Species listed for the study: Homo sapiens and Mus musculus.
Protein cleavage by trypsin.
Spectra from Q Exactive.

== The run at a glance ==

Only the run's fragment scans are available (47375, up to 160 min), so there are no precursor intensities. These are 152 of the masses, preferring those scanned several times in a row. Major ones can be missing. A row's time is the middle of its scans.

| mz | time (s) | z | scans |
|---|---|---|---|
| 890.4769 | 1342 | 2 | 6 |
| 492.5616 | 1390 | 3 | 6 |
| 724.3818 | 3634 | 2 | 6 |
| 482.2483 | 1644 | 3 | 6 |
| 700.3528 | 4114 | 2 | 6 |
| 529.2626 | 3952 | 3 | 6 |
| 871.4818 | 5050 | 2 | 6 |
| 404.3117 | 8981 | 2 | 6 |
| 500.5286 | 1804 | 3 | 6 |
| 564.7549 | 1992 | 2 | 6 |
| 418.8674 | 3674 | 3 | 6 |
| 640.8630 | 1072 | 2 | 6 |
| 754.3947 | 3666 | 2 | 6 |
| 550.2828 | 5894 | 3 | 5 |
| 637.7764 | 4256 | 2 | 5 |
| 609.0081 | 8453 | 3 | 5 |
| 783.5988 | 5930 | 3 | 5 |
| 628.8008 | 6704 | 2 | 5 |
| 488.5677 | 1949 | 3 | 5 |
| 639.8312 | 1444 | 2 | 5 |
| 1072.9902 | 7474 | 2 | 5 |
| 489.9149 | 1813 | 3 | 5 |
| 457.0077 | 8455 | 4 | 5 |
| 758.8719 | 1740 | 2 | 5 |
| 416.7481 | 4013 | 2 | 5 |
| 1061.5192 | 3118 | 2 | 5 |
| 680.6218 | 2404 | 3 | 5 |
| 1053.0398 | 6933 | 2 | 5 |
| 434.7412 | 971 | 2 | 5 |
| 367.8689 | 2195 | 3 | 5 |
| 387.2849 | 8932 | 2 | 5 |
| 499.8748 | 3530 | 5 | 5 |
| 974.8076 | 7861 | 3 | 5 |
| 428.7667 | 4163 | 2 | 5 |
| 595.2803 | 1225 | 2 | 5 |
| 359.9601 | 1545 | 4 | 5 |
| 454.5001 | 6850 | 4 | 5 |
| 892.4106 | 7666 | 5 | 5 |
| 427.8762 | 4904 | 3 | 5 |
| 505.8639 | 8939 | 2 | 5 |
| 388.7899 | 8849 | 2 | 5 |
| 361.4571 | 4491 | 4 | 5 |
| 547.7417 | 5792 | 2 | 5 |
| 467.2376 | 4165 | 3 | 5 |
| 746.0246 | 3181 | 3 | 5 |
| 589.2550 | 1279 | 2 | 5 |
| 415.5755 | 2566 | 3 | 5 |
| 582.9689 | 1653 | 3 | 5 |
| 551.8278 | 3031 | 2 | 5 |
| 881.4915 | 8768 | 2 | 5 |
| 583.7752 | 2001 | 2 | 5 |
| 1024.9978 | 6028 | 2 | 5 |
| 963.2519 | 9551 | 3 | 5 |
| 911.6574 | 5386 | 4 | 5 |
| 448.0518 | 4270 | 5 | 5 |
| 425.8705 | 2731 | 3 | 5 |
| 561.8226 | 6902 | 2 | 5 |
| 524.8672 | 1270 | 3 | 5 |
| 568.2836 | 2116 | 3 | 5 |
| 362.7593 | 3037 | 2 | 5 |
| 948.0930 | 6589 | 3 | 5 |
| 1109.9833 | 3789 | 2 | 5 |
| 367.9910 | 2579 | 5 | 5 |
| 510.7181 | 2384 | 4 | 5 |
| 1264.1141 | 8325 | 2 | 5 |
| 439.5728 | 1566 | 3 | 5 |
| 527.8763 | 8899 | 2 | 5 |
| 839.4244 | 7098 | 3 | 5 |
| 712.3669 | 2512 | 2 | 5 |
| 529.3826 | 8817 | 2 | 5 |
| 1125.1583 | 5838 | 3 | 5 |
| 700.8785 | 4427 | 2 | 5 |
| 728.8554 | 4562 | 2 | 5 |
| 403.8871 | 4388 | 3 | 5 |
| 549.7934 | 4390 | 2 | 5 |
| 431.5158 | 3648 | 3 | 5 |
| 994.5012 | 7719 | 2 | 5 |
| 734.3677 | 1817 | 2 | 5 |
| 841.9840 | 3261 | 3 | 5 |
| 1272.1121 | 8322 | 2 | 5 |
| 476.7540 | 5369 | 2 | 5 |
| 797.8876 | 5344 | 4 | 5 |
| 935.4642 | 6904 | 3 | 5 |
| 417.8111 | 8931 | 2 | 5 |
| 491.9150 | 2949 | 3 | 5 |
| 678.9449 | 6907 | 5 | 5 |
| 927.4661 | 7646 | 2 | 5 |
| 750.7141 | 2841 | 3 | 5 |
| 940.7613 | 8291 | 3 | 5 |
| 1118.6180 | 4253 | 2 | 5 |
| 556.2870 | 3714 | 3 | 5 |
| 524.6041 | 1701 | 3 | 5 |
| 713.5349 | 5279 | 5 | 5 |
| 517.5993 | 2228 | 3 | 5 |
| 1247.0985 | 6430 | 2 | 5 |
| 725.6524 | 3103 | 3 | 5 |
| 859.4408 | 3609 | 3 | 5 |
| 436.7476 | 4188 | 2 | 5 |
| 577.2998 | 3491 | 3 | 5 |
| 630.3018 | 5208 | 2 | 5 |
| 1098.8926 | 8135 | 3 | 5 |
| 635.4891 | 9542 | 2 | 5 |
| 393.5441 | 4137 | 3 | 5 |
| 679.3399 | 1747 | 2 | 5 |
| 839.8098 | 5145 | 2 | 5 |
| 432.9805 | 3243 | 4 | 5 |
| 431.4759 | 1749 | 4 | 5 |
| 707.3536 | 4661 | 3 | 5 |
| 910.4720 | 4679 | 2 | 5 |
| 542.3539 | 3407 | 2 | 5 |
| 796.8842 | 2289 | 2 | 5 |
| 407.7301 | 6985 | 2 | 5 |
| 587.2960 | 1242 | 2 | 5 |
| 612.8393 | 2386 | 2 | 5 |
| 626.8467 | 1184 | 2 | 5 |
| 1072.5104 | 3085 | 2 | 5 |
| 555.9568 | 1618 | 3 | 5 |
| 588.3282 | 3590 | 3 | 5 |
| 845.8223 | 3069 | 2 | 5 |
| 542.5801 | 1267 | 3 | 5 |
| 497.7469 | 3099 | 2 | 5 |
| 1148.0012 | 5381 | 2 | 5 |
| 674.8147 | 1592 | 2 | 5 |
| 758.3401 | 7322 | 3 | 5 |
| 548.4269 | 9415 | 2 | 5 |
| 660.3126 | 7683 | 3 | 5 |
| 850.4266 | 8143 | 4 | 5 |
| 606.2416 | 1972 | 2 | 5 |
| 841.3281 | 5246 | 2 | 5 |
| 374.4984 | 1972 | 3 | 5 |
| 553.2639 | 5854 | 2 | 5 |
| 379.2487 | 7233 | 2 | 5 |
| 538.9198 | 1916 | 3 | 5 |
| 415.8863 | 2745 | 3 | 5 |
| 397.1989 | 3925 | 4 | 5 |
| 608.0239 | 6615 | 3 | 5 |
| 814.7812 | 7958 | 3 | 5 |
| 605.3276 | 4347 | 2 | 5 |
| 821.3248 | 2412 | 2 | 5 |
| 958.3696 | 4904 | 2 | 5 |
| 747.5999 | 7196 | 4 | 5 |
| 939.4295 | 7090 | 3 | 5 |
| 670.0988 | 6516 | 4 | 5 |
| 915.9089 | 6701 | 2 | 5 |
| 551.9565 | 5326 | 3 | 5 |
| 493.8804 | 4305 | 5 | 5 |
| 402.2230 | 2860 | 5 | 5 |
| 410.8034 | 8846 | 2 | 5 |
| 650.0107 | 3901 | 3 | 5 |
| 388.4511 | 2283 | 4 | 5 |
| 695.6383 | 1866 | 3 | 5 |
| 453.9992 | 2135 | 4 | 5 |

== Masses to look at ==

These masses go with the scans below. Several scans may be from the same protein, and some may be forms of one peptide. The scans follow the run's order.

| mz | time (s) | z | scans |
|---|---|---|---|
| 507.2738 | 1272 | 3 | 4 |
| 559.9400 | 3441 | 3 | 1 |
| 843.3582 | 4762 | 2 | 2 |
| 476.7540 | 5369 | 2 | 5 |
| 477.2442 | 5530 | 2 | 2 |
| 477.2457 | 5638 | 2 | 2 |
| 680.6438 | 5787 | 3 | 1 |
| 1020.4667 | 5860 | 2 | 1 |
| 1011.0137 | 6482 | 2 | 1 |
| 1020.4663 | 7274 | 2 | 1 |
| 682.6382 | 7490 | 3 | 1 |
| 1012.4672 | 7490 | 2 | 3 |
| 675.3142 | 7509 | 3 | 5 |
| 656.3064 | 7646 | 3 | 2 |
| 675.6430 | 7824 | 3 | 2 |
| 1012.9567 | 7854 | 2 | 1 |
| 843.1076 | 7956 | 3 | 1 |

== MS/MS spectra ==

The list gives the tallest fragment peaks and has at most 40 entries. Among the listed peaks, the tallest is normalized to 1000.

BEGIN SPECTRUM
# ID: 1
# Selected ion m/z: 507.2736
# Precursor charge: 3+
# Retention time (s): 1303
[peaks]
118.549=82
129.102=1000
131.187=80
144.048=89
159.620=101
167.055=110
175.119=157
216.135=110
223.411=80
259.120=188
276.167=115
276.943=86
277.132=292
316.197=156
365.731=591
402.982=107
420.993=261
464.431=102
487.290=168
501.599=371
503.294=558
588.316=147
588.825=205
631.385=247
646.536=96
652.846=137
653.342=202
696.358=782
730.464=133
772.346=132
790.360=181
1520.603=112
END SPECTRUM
Assignment: ASTQHHQVKNLTR (prob. 85%); alternatively another sequence or form (prob. 15%)
Fragment annotation: 175.119 is y1, 276.167 is y2, 316.197 is y5^2, 365.731 is y6^2, 501.599 is precursor-NH3^3, 503.294 is y4, 631.385 is y5, 730.464 is y6, 772.346 is b7-H2O, 790.360 is b7

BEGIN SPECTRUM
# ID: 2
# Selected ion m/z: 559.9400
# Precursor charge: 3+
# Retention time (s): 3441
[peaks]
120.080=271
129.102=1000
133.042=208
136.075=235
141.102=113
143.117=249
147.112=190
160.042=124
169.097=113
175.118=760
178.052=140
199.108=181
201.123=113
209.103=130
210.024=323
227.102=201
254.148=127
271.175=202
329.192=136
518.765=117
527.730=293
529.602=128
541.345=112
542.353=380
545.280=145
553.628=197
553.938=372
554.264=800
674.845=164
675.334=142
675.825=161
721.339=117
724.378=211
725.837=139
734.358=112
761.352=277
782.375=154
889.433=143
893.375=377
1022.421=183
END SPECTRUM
Assignment: RAFSC[Carbamidomethyl]VSAC[Carbamidomethyl]GPRPGR (prob. 85%); alternatively another sequence or form (prob. 15%)
Fragment annotation: 120.080 is imm(F), 133.042 is imm(C(cam)), 175.118 is y1, 329.192 is y3, 553.938 is precursor-H2O^3, 554.264 is precursor-NH3^3, 721.339 is b6, 725.837 is y13^2, 761.352 is y14^2, 782.375 is y7-NH3, 1022.421 is b9-NH3

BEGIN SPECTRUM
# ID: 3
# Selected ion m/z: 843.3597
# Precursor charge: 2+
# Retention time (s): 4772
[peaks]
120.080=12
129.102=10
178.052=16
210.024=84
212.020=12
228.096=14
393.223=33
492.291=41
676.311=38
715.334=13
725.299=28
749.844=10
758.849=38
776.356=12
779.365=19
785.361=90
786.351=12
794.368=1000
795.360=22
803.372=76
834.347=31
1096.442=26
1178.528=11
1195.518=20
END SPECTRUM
Assignment: ASS[Phospho]FSC[Carbamidomethyl]GSSRSVRFA (prob. 25%); alternatively ASSFSC[Carbamidomethyl]GSSRS[Phospho]VRFA (prob. 25%); alternatively ASSFSC[Carbamidomethyl]GSS[Phospho]RSVRFA (prob. 20%); alternatively ASSFSC[Carbamidomethyl]GS[Phospho]SRSVRFA (prob. 15%); alternatively another sequence or form (prob. 15%)
Fragment annotation under the best match: 120.080 is imm(F), 228.096 is b3-H3PO4, 393.223 is y3, 492.291 is y4, 676.311 is b13-H3PO4^2, 715.334 is y13-H3PO4^2, 725.299 is b13^2, 749.844 is b14-H3PO4^2, 758.849 is y14-H3PO4^2, 794.368 is precursor-H3PO4^2, 834.347 is precursor-H2O^2, 1096.442 is b11-H3PO4, 1195.518 is b12-H3PO4

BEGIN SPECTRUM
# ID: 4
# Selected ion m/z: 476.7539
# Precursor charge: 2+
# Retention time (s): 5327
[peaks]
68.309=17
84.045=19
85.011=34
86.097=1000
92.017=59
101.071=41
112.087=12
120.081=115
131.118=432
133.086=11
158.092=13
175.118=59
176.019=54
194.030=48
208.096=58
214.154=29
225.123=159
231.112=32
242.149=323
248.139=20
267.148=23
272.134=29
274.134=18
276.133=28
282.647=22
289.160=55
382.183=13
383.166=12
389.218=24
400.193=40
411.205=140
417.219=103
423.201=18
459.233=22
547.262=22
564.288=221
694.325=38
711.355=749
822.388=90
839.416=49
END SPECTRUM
Assignment: LQFFQNR (prob. 99%)
Fragment annotation: 84.045 is imm(Q-NH3), 86.097 is imm(L/I), 101.071 is imm(Q), 112.087 is imm(R-NH3), 120.081 is imm(F), 158.092 is y1-NH3, 175.118 is y1, 214.154 is a2, 225.123 is b2-NH3, 242.149 is b2, 248.139 is QF-CO internal, 272.134 is y2-NH3, 274.134 is y4-NH3^2, 276.133 is QF internal, 282.647 is y4^2, 289.160 is y2, 389.218 is b3, 400.193 is y3-NH3, 417.219 is y3, 423.201 is QFF internal, 547.262 is y4-NH3, 564.288 is y4, 694.325 is y5-NH3, 711.355 is y5, 822.388 is y6-NH3, 839.416 is y6

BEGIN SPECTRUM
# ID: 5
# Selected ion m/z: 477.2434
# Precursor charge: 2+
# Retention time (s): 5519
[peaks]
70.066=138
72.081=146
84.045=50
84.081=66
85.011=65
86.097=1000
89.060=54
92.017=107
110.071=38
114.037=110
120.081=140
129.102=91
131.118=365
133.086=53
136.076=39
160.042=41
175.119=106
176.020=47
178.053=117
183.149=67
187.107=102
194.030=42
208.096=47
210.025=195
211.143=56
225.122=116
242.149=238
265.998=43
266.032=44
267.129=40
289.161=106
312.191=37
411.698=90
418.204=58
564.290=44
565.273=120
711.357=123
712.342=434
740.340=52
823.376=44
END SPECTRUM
Relative to scan 4, this peptide measures about 0.98 Da heavier. Recurring here: that scan's b2, y1 and y2. Moved by the same mass: scan 4's y3 to 418.204, y4 to 565.273, y5 to 712.342.
Assignment: LQFFQ[Deamidated]NR (prob. 80%); alternatively LQFFQN[Deamidated]R (prob. 15%)
Fragment annotation under the best match: 84.045 is imm(Q-NH3), 86.097 is imm(L/I), 120.081 is imm(F), 175.119 is y1, 225.122 is b2-NH3, 242.149 is b2, 289.161 is y2, 418.204 is y3, 565.273 is y4, 712.342 is y5, 823.376 is y6-NH3

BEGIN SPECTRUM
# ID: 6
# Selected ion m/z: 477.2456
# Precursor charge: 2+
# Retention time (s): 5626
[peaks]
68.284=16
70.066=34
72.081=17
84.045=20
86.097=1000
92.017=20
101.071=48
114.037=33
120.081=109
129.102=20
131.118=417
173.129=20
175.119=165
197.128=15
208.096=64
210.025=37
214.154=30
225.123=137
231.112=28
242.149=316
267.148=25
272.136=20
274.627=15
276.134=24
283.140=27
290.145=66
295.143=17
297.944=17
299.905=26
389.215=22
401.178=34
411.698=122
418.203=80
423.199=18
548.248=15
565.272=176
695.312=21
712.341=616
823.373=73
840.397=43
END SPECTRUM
Against scan 4, this peptide measures about 0.98 Da heavier. Recurring here: that scan's b2, b3 and y1. Moved by the same mass, divided by the ion's charge: that scan's y2 to 290.145, y3 to 418.203, y4 to 565.272, y4^2 to 283.140, y5 to 712.341.
Assignment: LQFFQN[Deamidated]R (prob. 98%)
Fragment annotation: 84.045 is imm(Q-NH3), 86.097 is imm(L/I), 101.071 is imm(Q), 120.081 is imm(F), 175.119 is y1, 214.154 is a2, 225.123 is b2-NH3, 242.149 is b2, 267.148 is FF-CO internal, 272.136 is y2-H2O, 274.627 is y4-NH3^2, 276.134 is QF internal, 283.140 is y4^2, 290.145 is y2, 295.143 is FF internal, 389.215 is b3, 401.178 is y3-NH3, 418.203 is y3, 423.199 is QFF internal, 548.248 is y4-NH3, 565.272 is y4, 695.312 is y5-NH3, 712.341 is y5, 823.373 is y6-NH3, 840.397 is y6

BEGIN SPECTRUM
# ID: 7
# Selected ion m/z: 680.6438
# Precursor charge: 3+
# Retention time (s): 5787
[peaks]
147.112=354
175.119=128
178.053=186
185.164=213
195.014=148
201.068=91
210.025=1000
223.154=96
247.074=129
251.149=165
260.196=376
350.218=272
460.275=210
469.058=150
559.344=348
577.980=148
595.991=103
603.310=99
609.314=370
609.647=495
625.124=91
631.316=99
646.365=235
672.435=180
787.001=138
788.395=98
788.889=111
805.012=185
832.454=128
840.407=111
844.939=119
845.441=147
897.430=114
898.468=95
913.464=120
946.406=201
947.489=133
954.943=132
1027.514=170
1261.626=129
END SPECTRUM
Assignment: MDNSRDLNM[Oxidation]DC[Carbamidomethyl]IVAEIK (prob. 99%)
Fragment annotation: 147.112 is y1, 247.074 is b2, 260.196 is y2, 460.275 is y4, 559.344 is y5, 672.435 is y6, 832.454 is y7, 840.407 is y14^2, 897.430 is y15^2, 946.406 is b8, 947.489 is y8, 954.943 is y16^2

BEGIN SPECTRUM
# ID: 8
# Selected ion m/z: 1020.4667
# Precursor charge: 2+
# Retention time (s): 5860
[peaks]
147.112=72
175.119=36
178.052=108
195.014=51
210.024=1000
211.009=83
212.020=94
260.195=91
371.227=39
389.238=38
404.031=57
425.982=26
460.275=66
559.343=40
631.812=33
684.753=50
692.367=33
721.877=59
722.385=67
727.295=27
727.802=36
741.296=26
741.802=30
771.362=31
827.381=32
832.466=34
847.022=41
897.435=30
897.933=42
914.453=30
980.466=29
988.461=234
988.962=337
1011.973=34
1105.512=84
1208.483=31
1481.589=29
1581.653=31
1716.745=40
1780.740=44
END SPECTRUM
Same neutral mass as scan 7, at another charge. Shared peaks include scan 7's y1, y2, y4, y5, y7 and y15^2.
Assignment: MDNSRDLNM[Oxidation]DC[Carbamidomethyl]IVAEIK (prob. 90%); alternatively M[Oxidation]DNSRDLNMDC[Carbamidomethyl]IVAEIK (prob. 10%)
Fragment annotation under the best match: 147.112 is y1, 260.195 is y2, 371.227 is y3-H2O, 389.238 is y3, 460.275 is y4, 559.343 is y5, 684.753 is b11^2, 741.296 is b12^2, 741.802 is b12^2+i, 832.466 is y7, 897.435 is y15^2, 897.933 is y15^2+i, 988.461 is precursor-CH4SO^2, 988.962 is precursor-CH4SO^2+i, 1208.483 is b10, 1481.589 is b12, 1716.745 is b15-CH4SO, 1780.740 is b15

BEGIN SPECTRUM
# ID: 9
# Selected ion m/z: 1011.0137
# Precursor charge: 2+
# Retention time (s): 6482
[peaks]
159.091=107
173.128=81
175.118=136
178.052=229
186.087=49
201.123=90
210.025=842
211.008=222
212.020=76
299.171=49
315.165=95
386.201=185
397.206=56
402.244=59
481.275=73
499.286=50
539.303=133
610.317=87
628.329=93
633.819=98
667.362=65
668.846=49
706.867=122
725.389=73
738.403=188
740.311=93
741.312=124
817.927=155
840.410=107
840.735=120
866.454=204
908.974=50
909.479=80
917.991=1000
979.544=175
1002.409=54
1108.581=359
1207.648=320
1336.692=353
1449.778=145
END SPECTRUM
Assignment: no confident match

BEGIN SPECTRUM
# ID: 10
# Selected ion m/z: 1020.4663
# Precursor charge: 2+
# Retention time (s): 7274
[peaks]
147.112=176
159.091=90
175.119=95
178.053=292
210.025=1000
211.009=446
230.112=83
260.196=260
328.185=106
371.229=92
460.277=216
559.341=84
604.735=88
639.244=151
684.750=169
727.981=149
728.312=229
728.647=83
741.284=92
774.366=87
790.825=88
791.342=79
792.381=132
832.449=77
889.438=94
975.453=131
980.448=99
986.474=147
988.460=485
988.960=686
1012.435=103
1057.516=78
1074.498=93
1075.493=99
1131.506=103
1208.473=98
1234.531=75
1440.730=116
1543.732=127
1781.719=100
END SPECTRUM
The same precursor as scan 8, but 24 min later. A modification may sit on another residue here, which would move the fragments between the two sites. Shared peaks include scan 8's b10, b11^2, b12^2, y1, y2, y4, y5 and y7.
Assignment: M[Oxidation]DNSRDLNMDC[Carbamidomethyl]IVAEIK (prob. 85%); alternatively MDNSRDLNM[Oxidation]DC[Carbamidomethyl]IVAEIK (prob. 5%)
Fragment annotation under the best match: 147.112 is y1, 260.196 is y2, 371.229 is y3-H2O, 460.277 is y4, 559.341 is y5, 604.735 is b10^2, 684.750 is b11^2, 741.284 is b12^2, 790.825 is b13^2, 832.449 is y7, 889.438 is y15^2, 988.460 is precursor-CH4SO^2, 988.960 is precursor-CH4SO^2+i, 1208.473 is b10

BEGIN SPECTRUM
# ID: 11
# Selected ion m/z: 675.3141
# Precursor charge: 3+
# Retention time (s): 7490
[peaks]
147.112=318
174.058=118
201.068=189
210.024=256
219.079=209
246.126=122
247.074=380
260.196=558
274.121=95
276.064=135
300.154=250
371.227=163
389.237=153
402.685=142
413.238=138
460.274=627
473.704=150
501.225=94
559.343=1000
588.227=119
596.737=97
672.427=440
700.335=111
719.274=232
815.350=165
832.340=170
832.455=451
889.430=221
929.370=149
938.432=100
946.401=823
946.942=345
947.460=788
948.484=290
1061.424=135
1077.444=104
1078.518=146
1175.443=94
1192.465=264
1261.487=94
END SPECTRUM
Against scan 7, the neutral mass is about 15.99 Da lighter. Recurring here: scan 7's b2, b8, y1, y2, y4, y5, y6 and y7. Moved by the same mass, divided by the ion's charge: that scan's y15^2 to 889.430, y16^2 to 946.942.
Assignment: MDNSRDLNMDC[Carbamidomethyl]IVAEIK (prob. 99%)
Fragment annotation: 147.112 is y1, 219.079 is a2, 246.126 is C[Carbamidomethyl]I-CO internal, 247.074 is b2, 260.196 is y2, 274.121 is C[Carbamidomethyl]I internal, 276.064 is DC[Carbamidomethyl] internal, 300.154 is VAE internal, 371.227 is y3-H2O, 389.237 is y3, 413.238 is IVAE internal, 460.274 is y4, 473.704 is b8^2, 559.343 is y5, 588.227 is b10-NH3^2, 596.737 is b10^2, 672.427 is y6, 719.274 is b6, 832.455 is y7, 889.430 is y15^2, 929.370 is b8-NH3, 938.432 is y16-NH3^2, 946.401 is b8, 946.942 is y16^2, 1077.444 is b9, 1078.518 is y9, 1175.443 is b10-NH3, 1192.465 is b10

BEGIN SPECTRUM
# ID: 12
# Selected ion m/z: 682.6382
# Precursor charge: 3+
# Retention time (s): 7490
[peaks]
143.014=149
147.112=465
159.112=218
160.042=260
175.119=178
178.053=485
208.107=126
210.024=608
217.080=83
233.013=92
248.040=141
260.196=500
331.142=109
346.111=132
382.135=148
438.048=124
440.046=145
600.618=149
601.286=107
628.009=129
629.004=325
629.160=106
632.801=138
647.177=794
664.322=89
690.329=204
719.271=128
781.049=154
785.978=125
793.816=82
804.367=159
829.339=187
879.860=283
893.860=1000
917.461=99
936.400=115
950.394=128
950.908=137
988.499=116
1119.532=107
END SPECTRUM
Assignment: unidentified

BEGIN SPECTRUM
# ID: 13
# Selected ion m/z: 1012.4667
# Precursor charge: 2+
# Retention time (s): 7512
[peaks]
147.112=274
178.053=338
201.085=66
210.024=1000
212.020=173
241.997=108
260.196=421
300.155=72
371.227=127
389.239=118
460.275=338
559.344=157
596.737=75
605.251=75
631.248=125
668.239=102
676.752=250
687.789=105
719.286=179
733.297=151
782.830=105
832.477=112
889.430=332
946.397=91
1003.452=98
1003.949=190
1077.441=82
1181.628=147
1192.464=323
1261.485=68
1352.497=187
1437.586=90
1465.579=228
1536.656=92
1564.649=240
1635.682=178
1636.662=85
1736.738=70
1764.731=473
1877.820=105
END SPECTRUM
The same neutral mass as scan 11, in a different charge state and at about the same time. Shared peaks include that scan's b10, b10^2, y1, y2, y3, y4, y5 and y15^2.
Assignment: MDNSRDLNMDC[Carbamidomethyl]IVAEIK (prob. 99%)
Fragment annotation: 147.112 is y1, 201.085 is AE internal, 260.196 is y2, 300.155 is VAE internal, 371.227 is y3-H2O, 389.239 is y3, 460.275 is y4, 559.344 is y5, 596.737 is b10^2, 668.239 is b11-NH3^2, 676.752 is b11^2, 733.297 is b12^2, 782.830 is b13^2, 889.430 is y15^2, 946.397 is b8, 1003.452 is precursor-H2O^2, 1003.949 is precursor-NH3^2, 1077.441 is b9, 1192.464 is b10, 1352.497 is b11, 1437.586 is a12, 1465.579 is b12, 1536.656 is a13, 1564.649 is b13, 1635.682 is b14, 1736.738 is a15, 1764.731 is b15, 1877.820 is b16

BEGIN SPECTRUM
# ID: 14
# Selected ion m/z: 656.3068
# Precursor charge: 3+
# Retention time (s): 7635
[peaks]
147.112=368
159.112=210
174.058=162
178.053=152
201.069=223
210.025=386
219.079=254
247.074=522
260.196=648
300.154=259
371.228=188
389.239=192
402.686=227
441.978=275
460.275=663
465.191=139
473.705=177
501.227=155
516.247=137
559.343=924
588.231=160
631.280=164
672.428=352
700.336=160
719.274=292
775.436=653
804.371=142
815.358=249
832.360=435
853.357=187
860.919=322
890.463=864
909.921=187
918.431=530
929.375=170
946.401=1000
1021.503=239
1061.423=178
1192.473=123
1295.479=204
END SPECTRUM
Compared with scan 13, the neutral mass is about 57.02 Da lighter. Recurring here: scan 13's b8, b10, y1, y2, y3, y4 and y5. Shifted by that mass, divided by the ion's charge: scan 13's b11 to 1295.479, y15^2 to 860.919.
Assignment: MDNSRDLNMDCIVAEIK (prob. 99%)
Fragment annotation: 147.112 is y1, 219.079 is a2, 247.074 is b2, 260.196 is y2, 300.154 is VAE internal, 371.228 is y3-H2O, 389.239 is y3, 460.275 is y4, 465.191 is b8-NH3^2, 473.705 is b8^2, 559.343 is y5, 672.428 is y6, 719.274 is b6, 775.436 is y7, 832.360 is b7, 860.919 is y15^2, 890.463 is y8, 909.921 is y16-NH3^2, 918.431 is y16^2, 929.375 is b8-NH3, 946.401 is b8, 1021.503 is y9, 1192.473 is b10, 1295.479 is b11

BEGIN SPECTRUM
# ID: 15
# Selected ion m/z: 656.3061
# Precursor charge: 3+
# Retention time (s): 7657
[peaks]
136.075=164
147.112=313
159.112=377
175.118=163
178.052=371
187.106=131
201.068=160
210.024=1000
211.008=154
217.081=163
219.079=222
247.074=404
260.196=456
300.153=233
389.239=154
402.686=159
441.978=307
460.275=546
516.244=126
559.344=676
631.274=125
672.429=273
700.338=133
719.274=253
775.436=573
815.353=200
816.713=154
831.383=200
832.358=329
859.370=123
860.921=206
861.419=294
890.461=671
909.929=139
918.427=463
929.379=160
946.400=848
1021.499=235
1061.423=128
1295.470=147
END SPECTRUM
Same precursor as scan 14 and at about the same time. Recurring here: that scan's y4, y5, y6, y7, y8, y9, y15^2 and y16^2.
Assignment: MDNSRDLNMDCIVAEIK (prob. 99%)
Fragment annotation: 147.112 is y1, 219.079 is a2, 247.074 is b2, 260.196 is y2, 300.153 is VAE internal, 389.239 is y3, 460.275 is y4, 559.344 is y5, 672.429 is y6, 719.274 is b6, 775.436 is y7, 832.358 is b7, 860.921 is y15^2, 861.419 is y15^2+i, 890.461 is y8, 918.427 is y16^2, 929.379 is b8-NH3, 946.400 is b8, 1021.499 is y9, 1295.470 is b11

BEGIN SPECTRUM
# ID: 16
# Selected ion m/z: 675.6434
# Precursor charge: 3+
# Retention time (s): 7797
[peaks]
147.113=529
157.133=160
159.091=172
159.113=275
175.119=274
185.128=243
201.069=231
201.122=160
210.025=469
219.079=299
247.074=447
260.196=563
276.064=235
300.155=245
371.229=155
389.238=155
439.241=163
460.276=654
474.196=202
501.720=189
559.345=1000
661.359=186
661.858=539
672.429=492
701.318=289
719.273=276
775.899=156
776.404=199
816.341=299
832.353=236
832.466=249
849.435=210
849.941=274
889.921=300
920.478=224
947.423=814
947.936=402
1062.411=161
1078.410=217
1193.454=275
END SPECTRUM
Against scan 11, the neutral mass is about 0.99 Da heavier. Shared peaks include scan 11's b6, y1, y2, y3, y4, y5, y6 and y7. Moved by the same mass, divided by the ion's charge: scan 11's b8^2 to 474.196, b10 to 1193.454, y15^2 to 889.921.
Assignment: MDNSRDLN[Deamidated]MDC[Carbamidomethyl]IVAEIK (prob. 98%)
Fragment annotation: 147.113 is y1, 219.079 is a2, 247.074 is b2, 260.196 is y2, 276.064 is DC[Carbamidomethyl] internal, 300.155 is VAE internal, 371.229 is y3-H2O, 389.238 is y3, 460.276 is y4, 474.196 is b8^2, 559.345 is y5, 672.429 is y6, 719.273 is b6, 832.353 is b7, 832.466 is y7, 889.921 is y15^2, 1193.454 is b10

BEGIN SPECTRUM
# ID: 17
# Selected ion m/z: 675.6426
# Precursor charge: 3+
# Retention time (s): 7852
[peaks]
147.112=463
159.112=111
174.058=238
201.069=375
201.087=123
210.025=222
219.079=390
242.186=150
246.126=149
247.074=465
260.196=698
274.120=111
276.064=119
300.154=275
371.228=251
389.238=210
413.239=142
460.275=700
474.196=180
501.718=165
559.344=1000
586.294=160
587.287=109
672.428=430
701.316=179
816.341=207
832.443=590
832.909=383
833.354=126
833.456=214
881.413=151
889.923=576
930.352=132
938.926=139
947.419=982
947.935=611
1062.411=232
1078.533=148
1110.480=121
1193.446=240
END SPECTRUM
The same precursor as scan 16. A modification may sit on another residue here, which would move the fragments between the two sites. Recurring here: scan 16's b10, y1, y2, y3, y4, y5, y6 and y15^2.
Assignment: MDN[Deamidated]SRDLNMDC[Carbamidomethyl]IVAEIK (prob. 60%); alternatively MDNSRDLN[Deamidated]MDC[Carbamidomethyl]IVAEIK (prob. 30%)
Fragment annotation under the best match: 147.112 is y1, 201.087 is AE internal, 219.079 is a2, 242.186 is y2-H2O, 246.126 is C[Carbamidomethyl]I-CO internal, 247.074 is b2, 260.196 is y2, 274.120 is C[Carbamidomethyl]I internal, 276.064 is DC[Carbamidomethyl] internal, 300.154 is VAE internal, 371.228 is y3-H2O, 389.238 is y3, 413.239 is IVAE internal, 460.275 is y4, 474.196 is b8^2, 559.344 is y5, 672.428 is y6, 881.413 is y15-NH3^2, 889.923 is y15^2, 930.352 is b8-NH3, 938.926 is y16-NH3^2, 1078.533 is y9, 1193.446 is b10

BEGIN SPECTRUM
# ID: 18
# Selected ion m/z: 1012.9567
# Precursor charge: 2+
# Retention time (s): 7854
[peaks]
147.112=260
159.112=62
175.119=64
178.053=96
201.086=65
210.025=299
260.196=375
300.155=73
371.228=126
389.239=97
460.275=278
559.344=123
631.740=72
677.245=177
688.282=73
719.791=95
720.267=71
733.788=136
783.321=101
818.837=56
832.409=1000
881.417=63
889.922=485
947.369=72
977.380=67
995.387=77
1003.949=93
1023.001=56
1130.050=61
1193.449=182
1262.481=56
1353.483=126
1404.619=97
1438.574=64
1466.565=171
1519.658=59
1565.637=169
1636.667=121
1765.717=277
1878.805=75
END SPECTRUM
The same neutral mass as scan 16, in a different charge state. A modification may sit on another residue here, which would move the fragments between the two sites. Recurring here: that scan's b10, y1, y2, y3, y4, y5 and y15^2.
Assignment: MDN[Deamidated]SRDLNMDC[Carbamidomethyl]IVAEIK (prob. 98%)
Fragment annotation: 147.112 is y1, 201.086 is AE internal, 260.196 is y2, 300.155 is VAE internal, 371.228 is y3-H2O, 389.239 is y3, 460.275 is y4, 559.344 is y5, 677.245 is b11^2, 720.267 is b6, 733.788 is b12^2, 783.321 is b13^2, 818.837 is b14^2, 832.409 is y14^2, 881.417 is y15-NH3^2, 889.922 is y15^2, 1003.949 is precursor-H2O^2, 1193.449 is b10, 1353.483 is b11, 1438.574 is a12, 1466.565 is b12, 1565.637 is b13, 1636.667 is b14, 1765.717 is b15, 1878.805 is b16

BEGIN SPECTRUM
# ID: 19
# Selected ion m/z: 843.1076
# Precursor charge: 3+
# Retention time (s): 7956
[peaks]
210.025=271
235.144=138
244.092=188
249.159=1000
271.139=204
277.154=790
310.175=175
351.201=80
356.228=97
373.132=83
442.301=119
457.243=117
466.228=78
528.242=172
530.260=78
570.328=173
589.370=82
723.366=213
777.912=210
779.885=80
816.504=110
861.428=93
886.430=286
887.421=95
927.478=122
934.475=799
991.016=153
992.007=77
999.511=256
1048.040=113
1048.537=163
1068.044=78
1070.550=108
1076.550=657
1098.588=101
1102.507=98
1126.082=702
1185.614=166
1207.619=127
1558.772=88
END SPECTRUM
Assignment: IYVGNLPTDVREKDLEDLFYK (prob. 99%)
Fragment annotation: 249.159 is a2, 271.139 is VGN internal, 277.154 is b2, 310.175 is y2, 457.243 is y3, 530.260 is b5-NH3, 570.328 is y4, 777.912 is y12^2, 927.478 is y7, 934.475 is y15^2, 991.016 is y16^2, 1048.040 is y17^2, 1048.537 is y17^2+i, 1068.044 is y18-NH3^2, 1076.550 is y18^2, 1126.082 is y19^2, 1207.619 is y20^2

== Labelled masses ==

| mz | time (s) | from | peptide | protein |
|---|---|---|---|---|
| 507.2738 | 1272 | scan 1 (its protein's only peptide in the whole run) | ASTQHHQVKNLTR | Gnl3l (rests on one peptide) |
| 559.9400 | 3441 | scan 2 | RAFSC[Carbamidomethyl]VSAC[Carbamidomethyl]GPRPGR | - |
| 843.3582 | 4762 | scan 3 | ASS[Phospho]FSC[Carbamidomethyl]GSSRSVRFA (site uncertain) | - |
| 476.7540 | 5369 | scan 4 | LQFFQNR | - |
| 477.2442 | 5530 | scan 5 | LQFFQ[Deamidated]NR (site uncertain) | - |
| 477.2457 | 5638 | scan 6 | LQFFQN[Deamidated]R | - |
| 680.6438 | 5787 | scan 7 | MDNSRDLNM[Oxidation]DC[Carbamidomethyl]IVAEIK | - |
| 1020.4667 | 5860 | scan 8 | MDNSRDLNM[Oxidation]DC[Carbamidomethyl]IVAEIK (site uncertain) | - |
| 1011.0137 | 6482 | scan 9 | unknown | - |
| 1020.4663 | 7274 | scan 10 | M[Oxidation]DNSRDLNMDC[Carbamidomethyl]IVAEIK (site uncertain) | - |
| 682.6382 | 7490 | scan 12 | unknown | - |
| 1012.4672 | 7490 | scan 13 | MDNSRDLNMDC[Carbamidomethyl]IVAEIK | - |
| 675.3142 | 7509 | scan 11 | MDNSRDLNMDC[Carbamidomethyl]IVAEIK | - |
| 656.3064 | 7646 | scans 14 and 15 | MDNSRDLNMDCIVAEIK | - |
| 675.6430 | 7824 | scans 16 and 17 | MDNSRDLN[Deamidated]MDC[Carbamidomethyl]IVAEIK | - |
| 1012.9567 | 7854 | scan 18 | MDN[Deamidated]SRDLNMDC[Carbamidomethyl]IVAEIK | - |
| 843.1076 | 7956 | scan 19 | IYVGNLPTDVREKDLEDLFYK | SRSF9 |